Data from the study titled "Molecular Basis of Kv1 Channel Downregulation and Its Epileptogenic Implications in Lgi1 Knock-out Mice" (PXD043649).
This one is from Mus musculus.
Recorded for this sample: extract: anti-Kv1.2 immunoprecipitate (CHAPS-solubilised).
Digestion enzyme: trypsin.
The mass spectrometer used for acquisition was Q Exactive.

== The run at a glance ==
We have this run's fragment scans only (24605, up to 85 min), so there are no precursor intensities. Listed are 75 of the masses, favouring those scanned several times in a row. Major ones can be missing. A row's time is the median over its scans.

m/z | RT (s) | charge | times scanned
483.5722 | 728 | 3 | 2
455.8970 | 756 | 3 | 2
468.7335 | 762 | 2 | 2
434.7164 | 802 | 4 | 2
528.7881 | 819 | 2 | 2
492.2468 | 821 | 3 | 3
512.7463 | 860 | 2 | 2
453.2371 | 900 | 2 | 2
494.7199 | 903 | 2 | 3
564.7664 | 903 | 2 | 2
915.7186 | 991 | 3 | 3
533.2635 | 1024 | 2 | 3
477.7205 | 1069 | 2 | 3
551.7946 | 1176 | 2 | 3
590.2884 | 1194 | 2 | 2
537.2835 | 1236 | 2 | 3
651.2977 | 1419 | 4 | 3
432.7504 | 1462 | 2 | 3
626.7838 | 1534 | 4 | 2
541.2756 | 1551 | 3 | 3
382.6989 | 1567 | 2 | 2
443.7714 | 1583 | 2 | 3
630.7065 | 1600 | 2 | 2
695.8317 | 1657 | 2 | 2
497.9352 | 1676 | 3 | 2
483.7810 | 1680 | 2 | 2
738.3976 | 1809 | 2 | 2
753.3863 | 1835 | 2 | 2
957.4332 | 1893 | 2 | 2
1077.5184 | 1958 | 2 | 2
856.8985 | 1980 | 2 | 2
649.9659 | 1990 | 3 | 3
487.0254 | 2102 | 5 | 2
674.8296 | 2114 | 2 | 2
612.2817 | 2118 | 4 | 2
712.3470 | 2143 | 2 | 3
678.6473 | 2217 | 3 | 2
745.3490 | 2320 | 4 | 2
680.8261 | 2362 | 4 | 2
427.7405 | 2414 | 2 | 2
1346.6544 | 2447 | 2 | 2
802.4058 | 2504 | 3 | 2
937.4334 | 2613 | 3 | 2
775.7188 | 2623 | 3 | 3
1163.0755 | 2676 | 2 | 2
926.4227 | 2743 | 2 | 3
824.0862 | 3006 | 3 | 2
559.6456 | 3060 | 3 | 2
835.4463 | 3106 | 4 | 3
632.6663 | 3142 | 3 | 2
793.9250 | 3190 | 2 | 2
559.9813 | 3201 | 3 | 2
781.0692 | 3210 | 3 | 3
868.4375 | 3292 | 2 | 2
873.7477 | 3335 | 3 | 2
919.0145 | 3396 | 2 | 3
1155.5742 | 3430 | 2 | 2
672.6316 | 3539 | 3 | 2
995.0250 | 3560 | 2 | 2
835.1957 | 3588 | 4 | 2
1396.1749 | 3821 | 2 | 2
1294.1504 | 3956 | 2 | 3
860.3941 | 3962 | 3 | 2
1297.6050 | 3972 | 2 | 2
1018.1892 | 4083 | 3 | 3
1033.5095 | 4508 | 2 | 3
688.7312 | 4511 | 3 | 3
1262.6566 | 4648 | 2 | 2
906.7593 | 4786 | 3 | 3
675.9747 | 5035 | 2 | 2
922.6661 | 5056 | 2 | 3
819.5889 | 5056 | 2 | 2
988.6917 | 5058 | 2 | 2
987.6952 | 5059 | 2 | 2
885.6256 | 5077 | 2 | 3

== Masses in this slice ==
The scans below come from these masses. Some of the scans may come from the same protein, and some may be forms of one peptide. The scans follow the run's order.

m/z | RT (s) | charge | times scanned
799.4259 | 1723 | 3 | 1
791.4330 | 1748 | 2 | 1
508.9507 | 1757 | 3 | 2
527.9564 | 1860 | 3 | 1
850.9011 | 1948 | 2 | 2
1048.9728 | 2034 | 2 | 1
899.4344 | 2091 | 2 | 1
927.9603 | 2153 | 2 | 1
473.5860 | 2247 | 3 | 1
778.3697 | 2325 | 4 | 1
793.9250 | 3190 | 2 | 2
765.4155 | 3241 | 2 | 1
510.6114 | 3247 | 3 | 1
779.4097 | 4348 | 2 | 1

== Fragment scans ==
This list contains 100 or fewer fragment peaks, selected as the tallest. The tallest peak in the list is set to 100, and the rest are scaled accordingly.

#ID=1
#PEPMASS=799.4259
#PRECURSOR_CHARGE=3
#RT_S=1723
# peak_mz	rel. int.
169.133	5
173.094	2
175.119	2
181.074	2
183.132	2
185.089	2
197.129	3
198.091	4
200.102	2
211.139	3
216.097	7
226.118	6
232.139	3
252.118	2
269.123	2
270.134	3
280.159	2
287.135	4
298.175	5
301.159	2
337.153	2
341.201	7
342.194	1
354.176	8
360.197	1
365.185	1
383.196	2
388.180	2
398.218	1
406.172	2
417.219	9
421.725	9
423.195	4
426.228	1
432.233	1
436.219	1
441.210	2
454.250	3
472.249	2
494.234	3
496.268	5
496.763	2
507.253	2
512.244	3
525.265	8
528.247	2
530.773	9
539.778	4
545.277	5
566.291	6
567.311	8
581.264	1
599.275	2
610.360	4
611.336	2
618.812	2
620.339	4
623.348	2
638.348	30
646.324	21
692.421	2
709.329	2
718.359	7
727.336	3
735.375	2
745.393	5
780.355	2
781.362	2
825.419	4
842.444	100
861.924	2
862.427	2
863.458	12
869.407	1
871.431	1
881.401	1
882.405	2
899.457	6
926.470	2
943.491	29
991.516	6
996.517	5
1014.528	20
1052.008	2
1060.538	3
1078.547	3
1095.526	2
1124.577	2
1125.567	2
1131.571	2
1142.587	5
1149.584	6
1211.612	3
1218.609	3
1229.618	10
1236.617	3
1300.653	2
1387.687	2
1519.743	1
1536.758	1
Top hit: SRGLSDYLWAWTLILSTLSGR picked at isotope +1
Match confidence: speculative, 30%
Explained peaks: y1 at 175.119 | y2 at 232.139 | b3 at 301.159 | b9-H2O²⁺ at 530.773 | b9²⁺ at 539.778 | b10-H2O²⁺ at 566.291 | b6-NH3 at 599.275 | y6 at 620.339 | y17²⁺ at 991.516 | b9-H2O at 1060.538 | b9 at 1078.547 | b10-H2O at 1131.571 | b10 at 1149.584

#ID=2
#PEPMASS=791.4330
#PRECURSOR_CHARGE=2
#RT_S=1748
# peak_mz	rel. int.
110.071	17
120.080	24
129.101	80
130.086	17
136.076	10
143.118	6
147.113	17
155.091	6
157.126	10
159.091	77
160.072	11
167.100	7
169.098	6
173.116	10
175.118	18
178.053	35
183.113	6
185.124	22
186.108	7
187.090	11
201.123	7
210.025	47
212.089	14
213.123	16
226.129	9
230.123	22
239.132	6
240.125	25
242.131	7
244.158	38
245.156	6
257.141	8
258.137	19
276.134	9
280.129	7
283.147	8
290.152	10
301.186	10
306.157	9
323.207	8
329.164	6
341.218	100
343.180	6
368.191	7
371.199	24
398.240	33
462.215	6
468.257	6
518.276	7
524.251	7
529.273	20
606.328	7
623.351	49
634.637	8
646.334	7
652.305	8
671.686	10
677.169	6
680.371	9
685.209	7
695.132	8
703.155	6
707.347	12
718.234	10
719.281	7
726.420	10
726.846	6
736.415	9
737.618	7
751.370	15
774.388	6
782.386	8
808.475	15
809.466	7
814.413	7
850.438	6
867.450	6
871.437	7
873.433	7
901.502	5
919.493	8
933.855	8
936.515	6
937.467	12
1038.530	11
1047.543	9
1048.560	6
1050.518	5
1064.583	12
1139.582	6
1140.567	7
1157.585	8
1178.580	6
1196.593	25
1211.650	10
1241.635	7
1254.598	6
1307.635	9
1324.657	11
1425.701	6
Top hit: LAWFQQK(+57.02)PGQPPK
Match confidence: fair, 75%
Explained peaks: imm(F) at 120.080 | y1-H2O at 129.101 | y1-NH3 at 130.086 | y1 at 147.113 | imm(W) at 159.091 | y3-H2O at 323.207 | y3 at 341.218 | internal-WFQ at 462.215 | internal-QK(+57.02)PG at 468.257 | b4 at 518.276 | y10²⁺ at 606.328 | y6 at 623.351 | b5 at 646.334 | b6 at 774.388 | y8-NH3 at 919.493 | y9 at 1064.583 | y10 at 1211.650 | b10 at 1241.635

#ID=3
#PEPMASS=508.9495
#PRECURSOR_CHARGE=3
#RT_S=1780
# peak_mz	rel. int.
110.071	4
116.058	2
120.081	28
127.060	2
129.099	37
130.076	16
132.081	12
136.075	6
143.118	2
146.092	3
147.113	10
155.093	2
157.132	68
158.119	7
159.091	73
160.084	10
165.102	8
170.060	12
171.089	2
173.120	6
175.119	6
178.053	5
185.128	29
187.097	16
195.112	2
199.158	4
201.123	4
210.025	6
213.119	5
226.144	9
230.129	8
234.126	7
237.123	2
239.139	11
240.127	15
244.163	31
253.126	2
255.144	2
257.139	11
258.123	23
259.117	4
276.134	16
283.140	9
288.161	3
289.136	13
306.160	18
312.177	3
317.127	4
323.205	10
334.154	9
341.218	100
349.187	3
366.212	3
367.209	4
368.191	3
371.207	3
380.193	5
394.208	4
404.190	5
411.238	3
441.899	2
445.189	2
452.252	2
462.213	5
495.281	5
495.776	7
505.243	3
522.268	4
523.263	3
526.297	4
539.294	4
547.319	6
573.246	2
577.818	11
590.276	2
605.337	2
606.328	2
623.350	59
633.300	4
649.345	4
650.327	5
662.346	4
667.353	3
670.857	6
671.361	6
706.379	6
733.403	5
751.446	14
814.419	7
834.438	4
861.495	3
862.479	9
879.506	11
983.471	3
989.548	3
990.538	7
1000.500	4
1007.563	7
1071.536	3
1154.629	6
Top hit: LAWFQQKPGQPPK
Match confidence: firm, 99%
Explained peaks: imm(F) at 120.081 | y1 at 147.113 | a2 at 157.132 | imm(W) at 159.091 | b2 at 185.128 | internal-PP at 195.112 | internal-AW-CO at 230.129 | y2 at 244.163 | internal-AW at 258.123 | internal-FQ at 276.134 | internal-PGQ at 283.140 | internal-WF-CO at 306.160 | y6²⁺ at 312.177 | y3-H2O at 323.205 | internal-WF at 334.154 | y3 at 341.218 | b3 at 371.207 | internal-PGQP at 380.193 | internal-FQQ at 404.190 | y4-NH3 at 452.252 | internal-WFQ at 462.213 | y9-NH3²⁺ at 495.776 | y5 at 526.297 | y10²⁺ at 577.818 | y6-NH3 at 606.328 | y6 at 623.350 | y11-NH3²⁺ at 662.346 | y11²⁺ at 670.857 | y11²⁺ 13C at 671.361 | y12²⁺ at 706.379 | y7 at 751.446 | y8-NH3 at 862.479 | y8 at 879.506 | y9-NH3 at 990.538 | y9 at 1007.563 | y10 at 1154.629

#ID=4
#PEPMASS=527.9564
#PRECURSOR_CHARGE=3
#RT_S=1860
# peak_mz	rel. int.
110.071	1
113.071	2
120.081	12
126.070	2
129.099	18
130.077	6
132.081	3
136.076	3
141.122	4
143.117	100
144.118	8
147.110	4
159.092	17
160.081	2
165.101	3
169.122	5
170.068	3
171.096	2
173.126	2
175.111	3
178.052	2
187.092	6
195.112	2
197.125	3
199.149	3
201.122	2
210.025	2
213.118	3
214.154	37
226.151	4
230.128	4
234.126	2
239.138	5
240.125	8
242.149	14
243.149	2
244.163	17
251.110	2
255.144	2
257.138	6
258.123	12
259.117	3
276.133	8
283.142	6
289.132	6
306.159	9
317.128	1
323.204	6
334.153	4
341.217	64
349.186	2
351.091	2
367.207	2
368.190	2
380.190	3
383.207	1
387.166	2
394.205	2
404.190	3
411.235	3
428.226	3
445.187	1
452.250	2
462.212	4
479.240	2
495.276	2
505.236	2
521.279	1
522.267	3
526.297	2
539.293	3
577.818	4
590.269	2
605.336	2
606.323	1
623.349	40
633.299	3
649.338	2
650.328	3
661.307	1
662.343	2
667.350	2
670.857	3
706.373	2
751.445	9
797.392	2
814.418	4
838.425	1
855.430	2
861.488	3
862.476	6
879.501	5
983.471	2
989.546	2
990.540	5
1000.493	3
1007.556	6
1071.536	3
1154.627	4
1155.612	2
Against scan 3, this peptide measures about 57.02 Da heavier. Shared peaks include scan 3's y6, y7, y8, y9, y10, y10²⁺, y11²⁺ and y12²⁺. Shifted by that mass: scan 3's b2 to 242.149, b3 to 428.226.
Top hit: (+57.02)-LAWFQQKPGQPPK
Match confidence: good, 85%
Explained peaks: imm(F) at 120.081 | a1 at 143.117 | y1 at 147.110 | imm(W) at 159.092 | internal-PP at 195.112 | a2 at 214.154 | internal-AW-CO at 230.128 | b2 at 242.149 | b2 13C at 243.149 | y2 at 244.163 | internal-AW at 258.123 | internal-FQ at 276.133 | internal-WF-CO at 306.159 | y3-H2O at 323.204 | internal-WF at 334.153 | y3 at 341.217 | internal-PGQP at 380.190 | internal-FQQ at 404.190 | internal-QKPG at 411.235 | b3 at 428.226 | y4-NH3 at 452.250 | internal-WFQ at 462.212 | y5 at 526.297 | y10²⁺ at 577.818 | internal-WFQQ at 590.269 | y6-NH3 at 606.323 | y6 at 623.349 | y11-NH3²⁺ at 662.343 | y11²⁺ at 670.857 | y12²⁺ at 706.373 | y7 at 751.445 | y8-NH3 at 862.476 | y8 at 879.501 | y9-NH3 at 990.540 | y9 at 1007.556 | y10 at 1154.627

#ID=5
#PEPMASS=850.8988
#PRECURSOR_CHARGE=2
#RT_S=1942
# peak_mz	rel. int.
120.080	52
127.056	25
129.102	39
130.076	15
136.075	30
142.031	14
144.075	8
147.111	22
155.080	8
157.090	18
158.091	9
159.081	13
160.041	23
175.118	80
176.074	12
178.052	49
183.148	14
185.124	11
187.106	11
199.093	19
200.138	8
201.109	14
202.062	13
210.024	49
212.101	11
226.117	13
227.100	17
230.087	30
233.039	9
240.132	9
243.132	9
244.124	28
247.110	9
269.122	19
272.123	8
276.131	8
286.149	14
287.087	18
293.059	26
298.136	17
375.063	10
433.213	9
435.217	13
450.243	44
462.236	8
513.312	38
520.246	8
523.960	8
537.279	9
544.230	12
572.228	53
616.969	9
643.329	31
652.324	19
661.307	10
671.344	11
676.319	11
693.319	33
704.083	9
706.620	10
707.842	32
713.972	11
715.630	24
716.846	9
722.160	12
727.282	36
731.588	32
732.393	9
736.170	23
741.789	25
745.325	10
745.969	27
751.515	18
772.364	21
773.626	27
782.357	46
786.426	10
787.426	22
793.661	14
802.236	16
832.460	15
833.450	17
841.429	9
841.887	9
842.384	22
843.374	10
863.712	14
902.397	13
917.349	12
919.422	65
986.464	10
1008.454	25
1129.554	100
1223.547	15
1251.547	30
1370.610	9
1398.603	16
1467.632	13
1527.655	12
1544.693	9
Top hit: (+27.99)-EEERPLPENEFQR
Match confidence: good, 85%
Explained peaks: imm(F) at 120.080 | y1-NH3 at 158.091 | y1 at 175.118 | y2-NH3 at 286.149 | b2 at 287.087 | y3-NH3 at 433.213 | y3 at 450.243 | a4 at 544.230 | b4 at 572.228 | y10²⁺ at 643.329 | y5 at 693.319 | y11²⁺ at 707.842 | y12²⁺ at 772.364 | b6 at 782.357 | parent-H2O²⁺ at 841.887 | parent-NH3²⁺ at 842.384 | y7-NH3 at 902.397 | y7 at 919.422 | b8 at 1008.454 | y9 at 1129.554 | a10 at 1223.547 | b10 at 1251.547 | a11 at 1370.610 | b11 at 1398.603

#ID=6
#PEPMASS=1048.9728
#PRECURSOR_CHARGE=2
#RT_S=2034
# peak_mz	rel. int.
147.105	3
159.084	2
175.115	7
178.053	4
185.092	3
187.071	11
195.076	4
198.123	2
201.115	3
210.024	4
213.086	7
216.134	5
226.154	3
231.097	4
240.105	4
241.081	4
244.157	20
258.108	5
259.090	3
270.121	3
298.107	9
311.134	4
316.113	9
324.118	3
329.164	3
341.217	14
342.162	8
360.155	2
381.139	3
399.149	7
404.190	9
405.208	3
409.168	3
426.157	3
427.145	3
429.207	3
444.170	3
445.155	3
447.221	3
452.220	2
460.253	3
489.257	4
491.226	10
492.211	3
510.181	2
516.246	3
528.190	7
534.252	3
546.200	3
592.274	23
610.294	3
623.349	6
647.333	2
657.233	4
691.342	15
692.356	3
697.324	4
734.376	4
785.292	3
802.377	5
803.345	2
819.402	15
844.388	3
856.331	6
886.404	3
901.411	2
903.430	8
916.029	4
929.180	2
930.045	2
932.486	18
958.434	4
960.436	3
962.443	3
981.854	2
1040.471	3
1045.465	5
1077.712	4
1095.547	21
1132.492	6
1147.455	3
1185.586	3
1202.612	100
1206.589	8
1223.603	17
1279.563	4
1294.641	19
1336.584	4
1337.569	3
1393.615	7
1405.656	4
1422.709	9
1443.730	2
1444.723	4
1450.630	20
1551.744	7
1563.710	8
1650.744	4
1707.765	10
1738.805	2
Top hit: ETEGEEQAQYLQVTSC(+57.02)PK
Match confidence: firm, 99%
Explained peaks: b2-H2O at 213.086 | y2-H2O at 226.154 | b2 at 231.097 | internal-EGE at 316.113 | internal-LQV at 341.217 | b4-H2O at 399.149 | internal-GEEQ at 444.170 | internal-EGEE at 445.155 | y4 at 491.226 | b5-H2O at 528.190 | b5 at 546.200 | y5 at 592.274 | b6-H2O at 657.233 | y6 at 691.342 | b7-H2O at 785.292 | y7-NH3 at 802.377 | y7 at 819.402 | b8-H2O at 856.331 | y8 at 932.486 | y9 at 1095.547 | b10-H2O at 1147.455 | y10-NH3 at 1206.589 | y10 at 1223.603 | y11 at 1294.641 | y12 at 1422.709 | y13 at 1551.744

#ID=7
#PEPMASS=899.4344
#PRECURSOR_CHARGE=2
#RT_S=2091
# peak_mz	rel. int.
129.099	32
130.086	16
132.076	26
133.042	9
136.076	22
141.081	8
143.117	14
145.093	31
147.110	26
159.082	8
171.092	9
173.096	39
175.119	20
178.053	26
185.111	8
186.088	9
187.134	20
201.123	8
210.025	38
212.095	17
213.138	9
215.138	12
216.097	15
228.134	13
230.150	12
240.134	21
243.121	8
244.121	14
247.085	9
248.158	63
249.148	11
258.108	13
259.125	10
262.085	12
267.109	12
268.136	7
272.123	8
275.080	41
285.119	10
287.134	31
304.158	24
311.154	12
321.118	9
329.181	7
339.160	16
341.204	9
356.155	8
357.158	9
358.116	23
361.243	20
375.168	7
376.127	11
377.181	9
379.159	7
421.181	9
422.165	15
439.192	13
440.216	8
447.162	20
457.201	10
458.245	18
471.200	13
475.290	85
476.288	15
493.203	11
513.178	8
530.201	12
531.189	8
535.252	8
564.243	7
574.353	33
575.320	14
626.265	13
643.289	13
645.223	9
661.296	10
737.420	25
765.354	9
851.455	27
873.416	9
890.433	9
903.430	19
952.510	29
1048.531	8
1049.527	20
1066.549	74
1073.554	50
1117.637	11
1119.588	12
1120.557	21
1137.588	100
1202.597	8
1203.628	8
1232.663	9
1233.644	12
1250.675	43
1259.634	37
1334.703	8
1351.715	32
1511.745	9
Top hit: TANC(+57.02)TLANTNYVNITK
Match confidence: good, 90%
Explained peaks: y1-NH3 at 130.086 | imm(C(cam)) at 133.042 | imm(Y) at 136.076 | internal-AN at 186.088 | internal-TL at 215.138 | internal-NT at 216.097 | internal-NI at 228.134 | y2-H2O at 230.150 | internal-NC(+57.02)-CO at 247.085 | y2 at 248.158 | internal-C(+57.02)T at 262.085 | internal-NC(+57.02) at 275.080 | b3 at 287.134 | internal-NIT at 329.181 | internal-C(+57.02)TL-H2O at 357.158 | internal-NC(+57.02)T-H2O at 358.116 | y3 at 361.243 | internal-C(+57.02)TL at 375.168 | internal-NC(+57.02)T at 376.127 | internal-NYV at 377.181 | internal-TNY at 379.159 | b4 at 447.162 | y4 at 475.290 | internal-NTNY at 493.203 | b5-H2O at 530.201 | b5-NH3 at 531.189 | y5 at 574.353 | b6-H2O at 643.289 | b6 at 661.296 | y6 at 737.420 | y7 at 851.455 | parent-H2O²⁺ at 890.433 | y8 at 952.510 | y9-H2O at 1048.531 | y9-NH3 at 1049.527 | y9 at 1066.549 | y10-H2O at 1119.588 | y10-NH3 at 1120.557 | y10 at 1137.588 | y11-H2O at 1232.663 | y11-NH3 at 1233.644 | y11 at 1250.675 | y12-NH3 at 1334.703 | y12 at 1351.715 | y13 at 1511.745

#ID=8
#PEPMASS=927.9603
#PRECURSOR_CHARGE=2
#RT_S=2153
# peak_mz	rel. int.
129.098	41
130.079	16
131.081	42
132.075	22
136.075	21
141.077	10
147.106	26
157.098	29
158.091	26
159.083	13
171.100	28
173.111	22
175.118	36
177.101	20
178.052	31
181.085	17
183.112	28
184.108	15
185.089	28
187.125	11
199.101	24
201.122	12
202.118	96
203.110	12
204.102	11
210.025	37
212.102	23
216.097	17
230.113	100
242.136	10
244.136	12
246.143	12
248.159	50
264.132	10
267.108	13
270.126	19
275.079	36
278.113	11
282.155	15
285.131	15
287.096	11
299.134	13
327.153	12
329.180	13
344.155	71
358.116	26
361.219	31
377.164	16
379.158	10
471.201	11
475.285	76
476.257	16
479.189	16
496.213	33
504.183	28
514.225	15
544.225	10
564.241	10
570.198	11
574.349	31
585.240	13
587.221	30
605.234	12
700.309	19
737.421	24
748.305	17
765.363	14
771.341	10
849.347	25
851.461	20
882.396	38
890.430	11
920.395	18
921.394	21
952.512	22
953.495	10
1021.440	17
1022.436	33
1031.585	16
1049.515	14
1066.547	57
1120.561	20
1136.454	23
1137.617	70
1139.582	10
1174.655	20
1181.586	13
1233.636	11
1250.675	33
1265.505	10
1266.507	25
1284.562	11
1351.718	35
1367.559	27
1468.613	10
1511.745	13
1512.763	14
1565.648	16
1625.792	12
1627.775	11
Compared with scan 7, this peptide measures about 57.05 Da heavier. The peaks in common include that scan's y5, y6, y7, y8, y9, y11, y12 and y13.
Top hit: (+57.02)-TANC(+57.02)TLANTNYVNITK
Match confidence: fair, 70%
Explained peaks: a1 at 131.081 | imm(Y) at 136.075 | a2 at 202.118 | b2-H2O at 212.102 | b2 at 230.113 | y2 at 248.159 | internal-NIT at 329.180 | b3 at 344.155 | internal-TNY at 379.158 | y4 at 475.285 | b4 at 504.183 | y5 at 574.349 | b5-H2O at 587.221 | b5 at 605.234 | b6-H2O at 700.309 | y6 at 737.421 | b7-H2O at 771.341 | y7 at 851.461 | y8 at 952.512 | y9-NH3 at 1049.515 | y9 at 1066.547 | y10-NH3 at 1120.561 | y11-NH3 at 1233.636 | y11 at 1250.675 | y12 at 1351.718 | y13 at 1511.745 | y14 at 1625.792

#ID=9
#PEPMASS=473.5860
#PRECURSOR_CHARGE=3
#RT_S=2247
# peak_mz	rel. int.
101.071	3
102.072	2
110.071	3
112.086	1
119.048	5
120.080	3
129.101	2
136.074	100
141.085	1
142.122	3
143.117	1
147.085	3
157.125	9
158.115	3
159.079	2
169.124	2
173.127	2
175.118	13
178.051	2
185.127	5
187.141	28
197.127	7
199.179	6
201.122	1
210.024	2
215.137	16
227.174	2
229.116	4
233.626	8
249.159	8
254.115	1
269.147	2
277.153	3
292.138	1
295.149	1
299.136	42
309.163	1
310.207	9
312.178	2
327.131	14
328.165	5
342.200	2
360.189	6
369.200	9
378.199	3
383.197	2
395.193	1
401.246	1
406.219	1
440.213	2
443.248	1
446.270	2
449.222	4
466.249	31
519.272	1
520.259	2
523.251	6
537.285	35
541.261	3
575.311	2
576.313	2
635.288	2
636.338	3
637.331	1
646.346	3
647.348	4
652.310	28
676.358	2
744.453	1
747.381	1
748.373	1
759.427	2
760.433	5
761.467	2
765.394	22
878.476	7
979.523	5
Top hit: YYITIIDAPGHR
Match confidence: firm, 99%
Explained peaks: imm(H) at 110.071 | imm(R-NH3) at 112.086 | imm(Y) at 136.074 | y1 at 175.118 | internal-IT-CO at 187.141 | internal-IT-H2O at 197.127 | internal-II-CO at 199.179 | internal-ID-CO at 201.122 | internal-IT at 215.137 | internal-II at 227.174 | internal-ID at 229.116 | y4²⁺ at 233.626 | internal-YI-CO at 249.159 | y5²⁺ at 269.147 | internal-YI at 277.153 | internal-PGH at 292.138 | y2-NH3 at 295.149 | a2 at 299.136 | y2 at 312.178 | b2 at 327.131 | internal-IID at 342.200 | internal-YIT-H2O at 360.189 | y3 at 369.200 | internal-YIT at 378.199 | y7²⁺ at 383.197 | b3 at 440.213 | internal-TIID at 443.248 | y4-NH3 at 449.222 | y4 at 466.249 | y5-NH3 at 520.259 | b4-H2O at 523.251 | y5 at 537.285 | b4 at 541.261 | y6-NH3 at 635.288 | b5-H2O at 636.338 | y6 at 652.310 | y7-H2O at 747.381 | y7-NH3 at 748.373 | y7 at 765.394 | y8 at 878.476 | y9 at 979.523

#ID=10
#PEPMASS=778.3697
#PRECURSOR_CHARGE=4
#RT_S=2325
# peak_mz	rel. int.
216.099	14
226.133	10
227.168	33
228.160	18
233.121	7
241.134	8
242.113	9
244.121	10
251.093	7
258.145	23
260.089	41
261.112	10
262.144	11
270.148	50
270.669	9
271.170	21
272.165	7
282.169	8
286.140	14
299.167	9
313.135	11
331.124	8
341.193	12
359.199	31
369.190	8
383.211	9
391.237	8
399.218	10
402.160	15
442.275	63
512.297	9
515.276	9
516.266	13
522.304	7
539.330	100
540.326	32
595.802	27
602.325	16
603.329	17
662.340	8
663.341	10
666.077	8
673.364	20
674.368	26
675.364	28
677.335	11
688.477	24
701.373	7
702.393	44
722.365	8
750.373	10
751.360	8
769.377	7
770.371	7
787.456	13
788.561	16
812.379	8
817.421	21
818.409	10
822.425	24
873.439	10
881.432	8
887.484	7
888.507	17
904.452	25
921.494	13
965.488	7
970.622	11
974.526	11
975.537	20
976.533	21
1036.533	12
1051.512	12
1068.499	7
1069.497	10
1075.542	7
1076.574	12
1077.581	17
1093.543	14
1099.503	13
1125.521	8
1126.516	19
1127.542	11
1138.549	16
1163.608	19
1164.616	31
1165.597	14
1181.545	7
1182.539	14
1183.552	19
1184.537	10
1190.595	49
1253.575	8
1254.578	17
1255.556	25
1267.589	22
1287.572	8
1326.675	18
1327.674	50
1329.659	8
Top hit: SGDAAIVEMVPGK(+72.02)PM(+15.99)C(+57.02)VESFSQYPPLGR
Match confidence: speculative, 15%
Also possible: SGDAAIVEM(+15.99)VPGK(+72.02)PMC(+57.02)VESFSQYPPLGR, speculative, 10%
The peaks do not settle the modification site.
Explained peaks for the leading candidate: b3 at 260.089 | b4 at 331.124 | b5 at 402.160 | y4 at 442.275 | y5-NH3 at 522.304 | y5 at 539.330 | y6 at 702.393 | y13²⁺ at 770.371 | y18²⁺ at 1069.497 | b12 at 1127.542 | y20²⁺ at 1184.537 | b13 at 1327.674

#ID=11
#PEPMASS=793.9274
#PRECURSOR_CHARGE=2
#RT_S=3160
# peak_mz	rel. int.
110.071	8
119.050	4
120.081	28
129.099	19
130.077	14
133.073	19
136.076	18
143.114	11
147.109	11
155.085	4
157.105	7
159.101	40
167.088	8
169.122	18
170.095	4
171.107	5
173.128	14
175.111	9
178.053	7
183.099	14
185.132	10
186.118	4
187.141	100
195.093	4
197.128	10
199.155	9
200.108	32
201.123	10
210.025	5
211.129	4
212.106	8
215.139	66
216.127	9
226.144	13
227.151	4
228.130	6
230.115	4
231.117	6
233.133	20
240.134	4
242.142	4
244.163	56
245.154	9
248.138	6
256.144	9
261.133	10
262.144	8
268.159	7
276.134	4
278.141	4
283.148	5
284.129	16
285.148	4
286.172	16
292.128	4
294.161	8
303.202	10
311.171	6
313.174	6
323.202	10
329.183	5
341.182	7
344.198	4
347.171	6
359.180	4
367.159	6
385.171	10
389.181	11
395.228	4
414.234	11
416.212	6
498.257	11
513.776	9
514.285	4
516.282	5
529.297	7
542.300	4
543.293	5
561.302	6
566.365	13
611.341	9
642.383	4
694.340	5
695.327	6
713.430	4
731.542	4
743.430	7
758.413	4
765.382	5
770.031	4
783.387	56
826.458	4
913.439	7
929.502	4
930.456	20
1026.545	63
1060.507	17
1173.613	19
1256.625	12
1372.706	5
Top hit: TLAQFPE(+57.02)TLLGDPK
Match confidence: fair, 75%
Explained peaks: imm(F) at 120.081 | b2-H2O at 197.128 | b2 at 215.139 | y2 at 244.163 | b3 at 286.172 | y3-H2O at 341.182 | internal-AQF at 347.171 | internal-PE(+57.02)T-H2O at 367.159 | internal-PE(+57.02)T at 385.171 | b4 at 414.234 | y4 at 416.212 | internal-PE(+57.02)TL at 498.257 | y9²⁺ at 513.776 | internal-E(+57.02)TLL at 514.285 | y5 at 529.297 | b5-H2O at 543.293 | b5 at 561.302 | internal-PE(+57.02)TLL at 611.341 | y6 at 642.383 | y7 at 743.430 | y9 at 1026.545 | y10 at 1173.613 | y12 at 1372.706

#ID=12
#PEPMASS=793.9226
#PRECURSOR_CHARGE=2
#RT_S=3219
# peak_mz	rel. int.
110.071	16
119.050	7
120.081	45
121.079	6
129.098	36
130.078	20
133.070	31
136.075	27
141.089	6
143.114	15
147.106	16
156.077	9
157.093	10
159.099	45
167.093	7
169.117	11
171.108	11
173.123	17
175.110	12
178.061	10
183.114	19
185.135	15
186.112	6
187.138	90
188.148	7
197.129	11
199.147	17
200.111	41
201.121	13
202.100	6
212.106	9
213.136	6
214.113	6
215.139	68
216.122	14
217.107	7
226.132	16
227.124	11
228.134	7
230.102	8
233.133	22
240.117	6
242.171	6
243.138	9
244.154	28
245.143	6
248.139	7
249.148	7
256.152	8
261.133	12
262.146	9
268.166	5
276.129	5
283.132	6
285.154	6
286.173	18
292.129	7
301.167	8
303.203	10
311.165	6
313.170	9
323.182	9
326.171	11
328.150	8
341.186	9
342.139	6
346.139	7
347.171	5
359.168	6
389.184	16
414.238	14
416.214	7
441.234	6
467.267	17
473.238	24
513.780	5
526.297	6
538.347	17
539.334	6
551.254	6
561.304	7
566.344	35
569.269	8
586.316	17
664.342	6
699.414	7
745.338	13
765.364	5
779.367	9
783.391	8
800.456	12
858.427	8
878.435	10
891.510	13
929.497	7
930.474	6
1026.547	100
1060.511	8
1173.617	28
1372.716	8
Top hit: TLAQFPETLLGD(+57.02)PK
Match confidence: fair, 70%
Explained peaks: imm(F) at 120.081 | b2-H2O at 197.129 | b2 at 215.139 | b3-H2O at 268.166 | b3 at 286.173 | internal-PET at 328.150 | internal-AQF at 347.171 | b4 at 414.238 | y3 at 416.214 | internal-PETL at 441.234 | y4 at 473.238 | y9²⁺ at 513.780 | b5 at 561.304 | y5 at 586.316 | y6 at 699.414 | y7 at 800.456 | y8 at 929.497 | y9 at 1026.547 | y10 at 1173.617 | y12 at 1372.716

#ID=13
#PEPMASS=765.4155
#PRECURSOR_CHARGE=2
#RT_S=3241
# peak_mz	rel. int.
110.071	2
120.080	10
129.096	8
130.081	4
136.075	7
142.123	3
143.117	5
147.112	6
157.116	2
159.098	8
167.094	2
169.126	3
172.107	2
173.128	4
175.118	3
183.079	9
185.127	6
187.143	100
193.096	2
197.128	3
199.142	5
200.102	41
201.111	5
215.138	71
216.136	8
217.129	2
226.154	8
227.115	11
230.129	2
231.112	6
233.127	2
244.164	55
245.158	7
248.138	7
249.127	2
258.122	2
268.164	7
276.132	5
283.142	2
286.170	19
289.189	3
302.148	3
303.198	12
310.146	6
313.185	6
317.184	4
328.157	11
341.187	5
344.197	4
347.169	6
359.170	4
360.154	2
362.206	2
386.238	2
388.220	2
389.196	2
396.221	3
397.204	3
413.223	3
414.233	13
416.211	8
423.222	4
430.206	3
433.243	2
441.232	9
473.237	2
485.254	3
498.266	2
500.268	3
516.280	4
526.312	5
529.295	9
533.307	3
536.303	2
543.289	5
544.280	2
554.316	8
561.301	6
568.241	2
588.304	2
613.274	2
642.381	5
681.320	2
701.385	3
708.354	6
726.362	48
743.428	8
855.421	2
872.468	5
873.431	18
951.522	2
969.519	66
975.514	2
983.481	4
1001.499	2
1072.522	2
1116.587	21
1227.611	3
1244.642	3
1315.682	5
Top hit: TLAQFPETLLGDPK
Match confidence: firm, 99%
Explained peaks: imm(F) at 120.080 | y1 at 147.112 | internal-AQ-CO at 172.107 | internal-LA at 185.127 | a2 at 187.143 | b2-H2O at 197.128 | internal-AQ at 200.102 | b2 at 215.138 | y2-H2O at 226.154 | y2 at 244.164 | internal-QF-CO at 248.138 | b3-H2O at 268.164 | internal-QF at 276.132 | internal-LAQ at 313.185 | internal-AQF at 347.169 | a4 at 386.238 | b4-H2O at 396.221 | b4-NH3 at 397.204 | b4 at 414.233 | y4 at 416.211 | internal-PETL at 441.232 | y5 at 529.295 | a5 at 533.307 | b5-H2O at 543.289 | internal-PETLL at 554.316 | b5 at 561.301 | y6 at 642.381 | y7 at 743.428 | y8 at 872.468 | y9 at 969.519 | y10 at 1116.587 | y11-NH3 at 1227.611 | y11 at 1244.642 | y12 at 1315.682

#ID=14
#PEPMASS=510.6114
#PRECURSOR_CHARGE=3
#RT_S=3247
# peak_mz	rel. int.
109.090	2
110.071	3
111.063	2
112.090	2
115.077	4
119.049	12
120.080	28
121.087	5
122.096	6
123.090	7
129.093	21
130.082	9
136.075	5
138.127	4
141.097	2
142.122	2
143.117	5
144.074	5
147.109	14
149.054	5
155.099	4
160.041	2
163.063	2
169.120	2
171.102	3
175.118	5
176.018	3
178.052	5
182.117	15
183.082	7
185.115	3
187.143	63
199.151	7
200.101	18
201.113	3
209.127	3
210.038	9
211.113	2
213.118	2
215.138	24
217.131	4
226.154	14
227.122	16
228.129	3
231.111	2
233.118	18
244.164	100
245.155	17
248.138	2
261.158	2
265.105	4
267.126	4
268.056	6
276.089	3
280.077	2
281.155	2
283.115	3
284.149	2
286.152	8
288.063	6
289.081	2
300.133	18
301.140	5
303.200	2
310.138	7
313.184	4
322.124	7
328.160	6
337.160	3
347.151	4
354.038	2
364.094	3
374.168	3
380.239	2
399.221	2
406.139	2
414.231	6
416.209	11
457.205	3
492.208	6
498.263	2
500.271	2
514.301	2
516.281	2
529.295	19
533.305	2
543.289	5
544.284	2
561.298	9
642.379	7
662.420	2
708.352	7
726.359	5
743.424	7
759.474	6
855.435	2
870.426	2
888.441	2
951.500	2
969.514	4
Same neutral mass as scan 13, at another charge and at about the same time. Recurring here: that scan's b4, b5, y2, y4, y5, y6, y7 and y9.
Top hit: TLAQFPETLLGDPK
Match confidence: firm, 99%
Explained peaks: imm(F) at 120.080 | a2 at 187.143 | internal-AQ at 200.101 | b2 at 215.138 | y2-H2O at 226.154 | y2 at 244.164 | y6-NH3²⁺ at 313.184 | internal-FPE at 374.168 | internal-LLGD at 399.221 | b4 at 414.231 | y4 at 416.209 | y5 at 529.295 | a5 at 533.305 | b5-H2O at 543.289 | b5 at 561.298 | y6 at 642.379 | y7 at 743.424 | y8-NH3 at 855.435 | b8-H2O at 870.426 | b8 at 888.441 | y9-H2O at 951.500 | y9 at 969.514

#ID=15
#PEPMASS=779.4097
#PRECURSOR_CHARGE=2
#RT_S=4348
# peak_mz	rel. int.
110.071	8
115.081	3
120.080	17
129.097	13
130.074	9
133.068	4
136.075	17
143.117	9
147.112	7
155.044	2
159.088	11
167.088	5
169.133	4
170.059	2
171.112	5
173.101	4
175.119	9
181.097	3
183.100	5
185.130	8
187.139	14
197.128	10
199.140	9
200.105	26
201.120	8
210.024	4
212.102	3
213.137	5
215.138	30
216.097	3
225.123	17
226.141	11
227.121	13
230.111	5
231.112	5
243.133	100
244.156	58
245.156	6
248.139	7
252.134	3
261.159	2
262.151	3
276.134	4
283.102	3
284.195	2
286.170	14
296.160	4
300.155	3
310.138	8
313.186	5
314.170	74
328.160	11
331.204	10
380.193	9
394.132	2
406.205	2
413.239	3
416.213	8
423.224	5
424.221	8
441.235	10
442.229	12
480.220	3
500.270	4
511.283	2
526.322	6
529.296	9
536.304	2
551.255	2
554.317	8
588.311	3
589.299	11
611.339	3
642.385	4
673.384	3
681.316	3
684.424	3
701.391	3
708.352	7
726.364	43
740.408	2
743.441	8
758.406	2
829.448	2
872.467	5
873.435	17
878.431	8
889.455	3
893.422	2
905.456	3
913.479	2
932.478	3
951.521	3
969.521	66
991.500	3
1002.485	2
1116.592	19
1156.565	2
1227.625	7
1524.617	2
Relative to scan 13, the neutral mass is about 27.99 Da heavier. The peaks in common include scan 13's y1, y4, y5, y6, y8, y9 and y10. Shifted by that mass: scan 13's b2 to 243.133, b4 to 442.229, b5 to 589.299.
Top hit: (+27.99)-TLAQFPETLLGDPK
Match confidence: good, 85%
Explained peaks: imm(F) at 120.080 | internal-LG-CO at 143.117 | y1 at 147.112 | internal-LG at 171.112 | a2 at 215.138 | b2-H2O at 225.123 | b2 at 243.133 | internal-QF-CO at 248.139 | internal-QF at 276.134 | internal-LLG at 284.195 | b3-H2O at 296.160 | internal-LAQ at 313.186 | b3 at 314.170 | y4 at 416.213 | b4-H2O at 424.221 | internal-PETL at 441.235 | b4 at 442.229 | y5-H2O at 511.283 | y5 at 529.296 | internal-PETLL at 554.317 | b5 at 589.299 | internal-PETLLG at 611.339 | y6 at 642.385 | y8 at 872.467 | y9-H2O at 951.521 | y9 at 969.521 | y10 at 1116.592 | y11-NH3 at 1227.625

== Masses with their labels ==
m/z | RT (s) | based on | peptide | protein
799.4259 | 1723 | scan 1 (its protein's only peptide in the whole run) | SRGLSDYLWAWTLILSTLSGR picked at isotope +1 (only a guess) | Gabra1, if the peptide is right (rests on one peptide)
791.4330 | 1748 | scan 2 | LAWFQQK(+57.02)PGQPPK (uncertain) | -
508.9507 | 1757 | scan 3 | LAWFQQKPGQPPK | -
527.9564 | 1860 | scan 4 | (+57.02)-LAWFQQKPGQPPK | -
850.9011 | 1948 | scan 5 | (+27.99)-EEERPLPENEFQR | Kcna2
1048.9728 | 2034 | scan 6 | ETEGEEQAQYLQVTSC(+57.02)PK | Kcna2
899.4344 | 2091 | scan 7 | TANC(+57.02)TLANTNYVNITK | Kcna2
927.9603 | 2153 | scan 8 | (+57.02)-TANC(+57.02)TLANTNYVNITK (uncertain) | Kcna2, if the peptide is right
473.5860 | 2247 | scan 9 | YYITIIDAPGHR | Eef1a2
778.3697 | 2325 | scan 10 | SGDAAIVEMVPGK(+72.02)PM(+15.99)C(+57.02)VESFSQYPPLGR (only a guess) | Eef1a2, if the peptide is right
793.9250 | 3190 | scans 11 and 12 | TLAQFPE(+57.02)TLLGDPK (uncertain) | Kcna2, if the peptide is right
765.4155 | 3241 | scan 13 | TLAQFPETLLGDPK | Kcna2
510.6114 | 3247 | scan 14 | TLAQFPETLLGDPK | Kcna2
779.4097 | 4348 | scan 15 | (+27.99)-TLAQFPETLLGDPK | Kcna2

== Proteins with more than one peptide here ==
- Scans 5, 6, 7, 13, 14 and 15: 4 peptides of Potassium voltage-gated channel subfamily A member 2 (Kcna2, P63141). These scans cover residues 50-63, 135-147, 420-437 and 479-494 of its 499 residues. Scans 8, 11 and 12 may belong here too.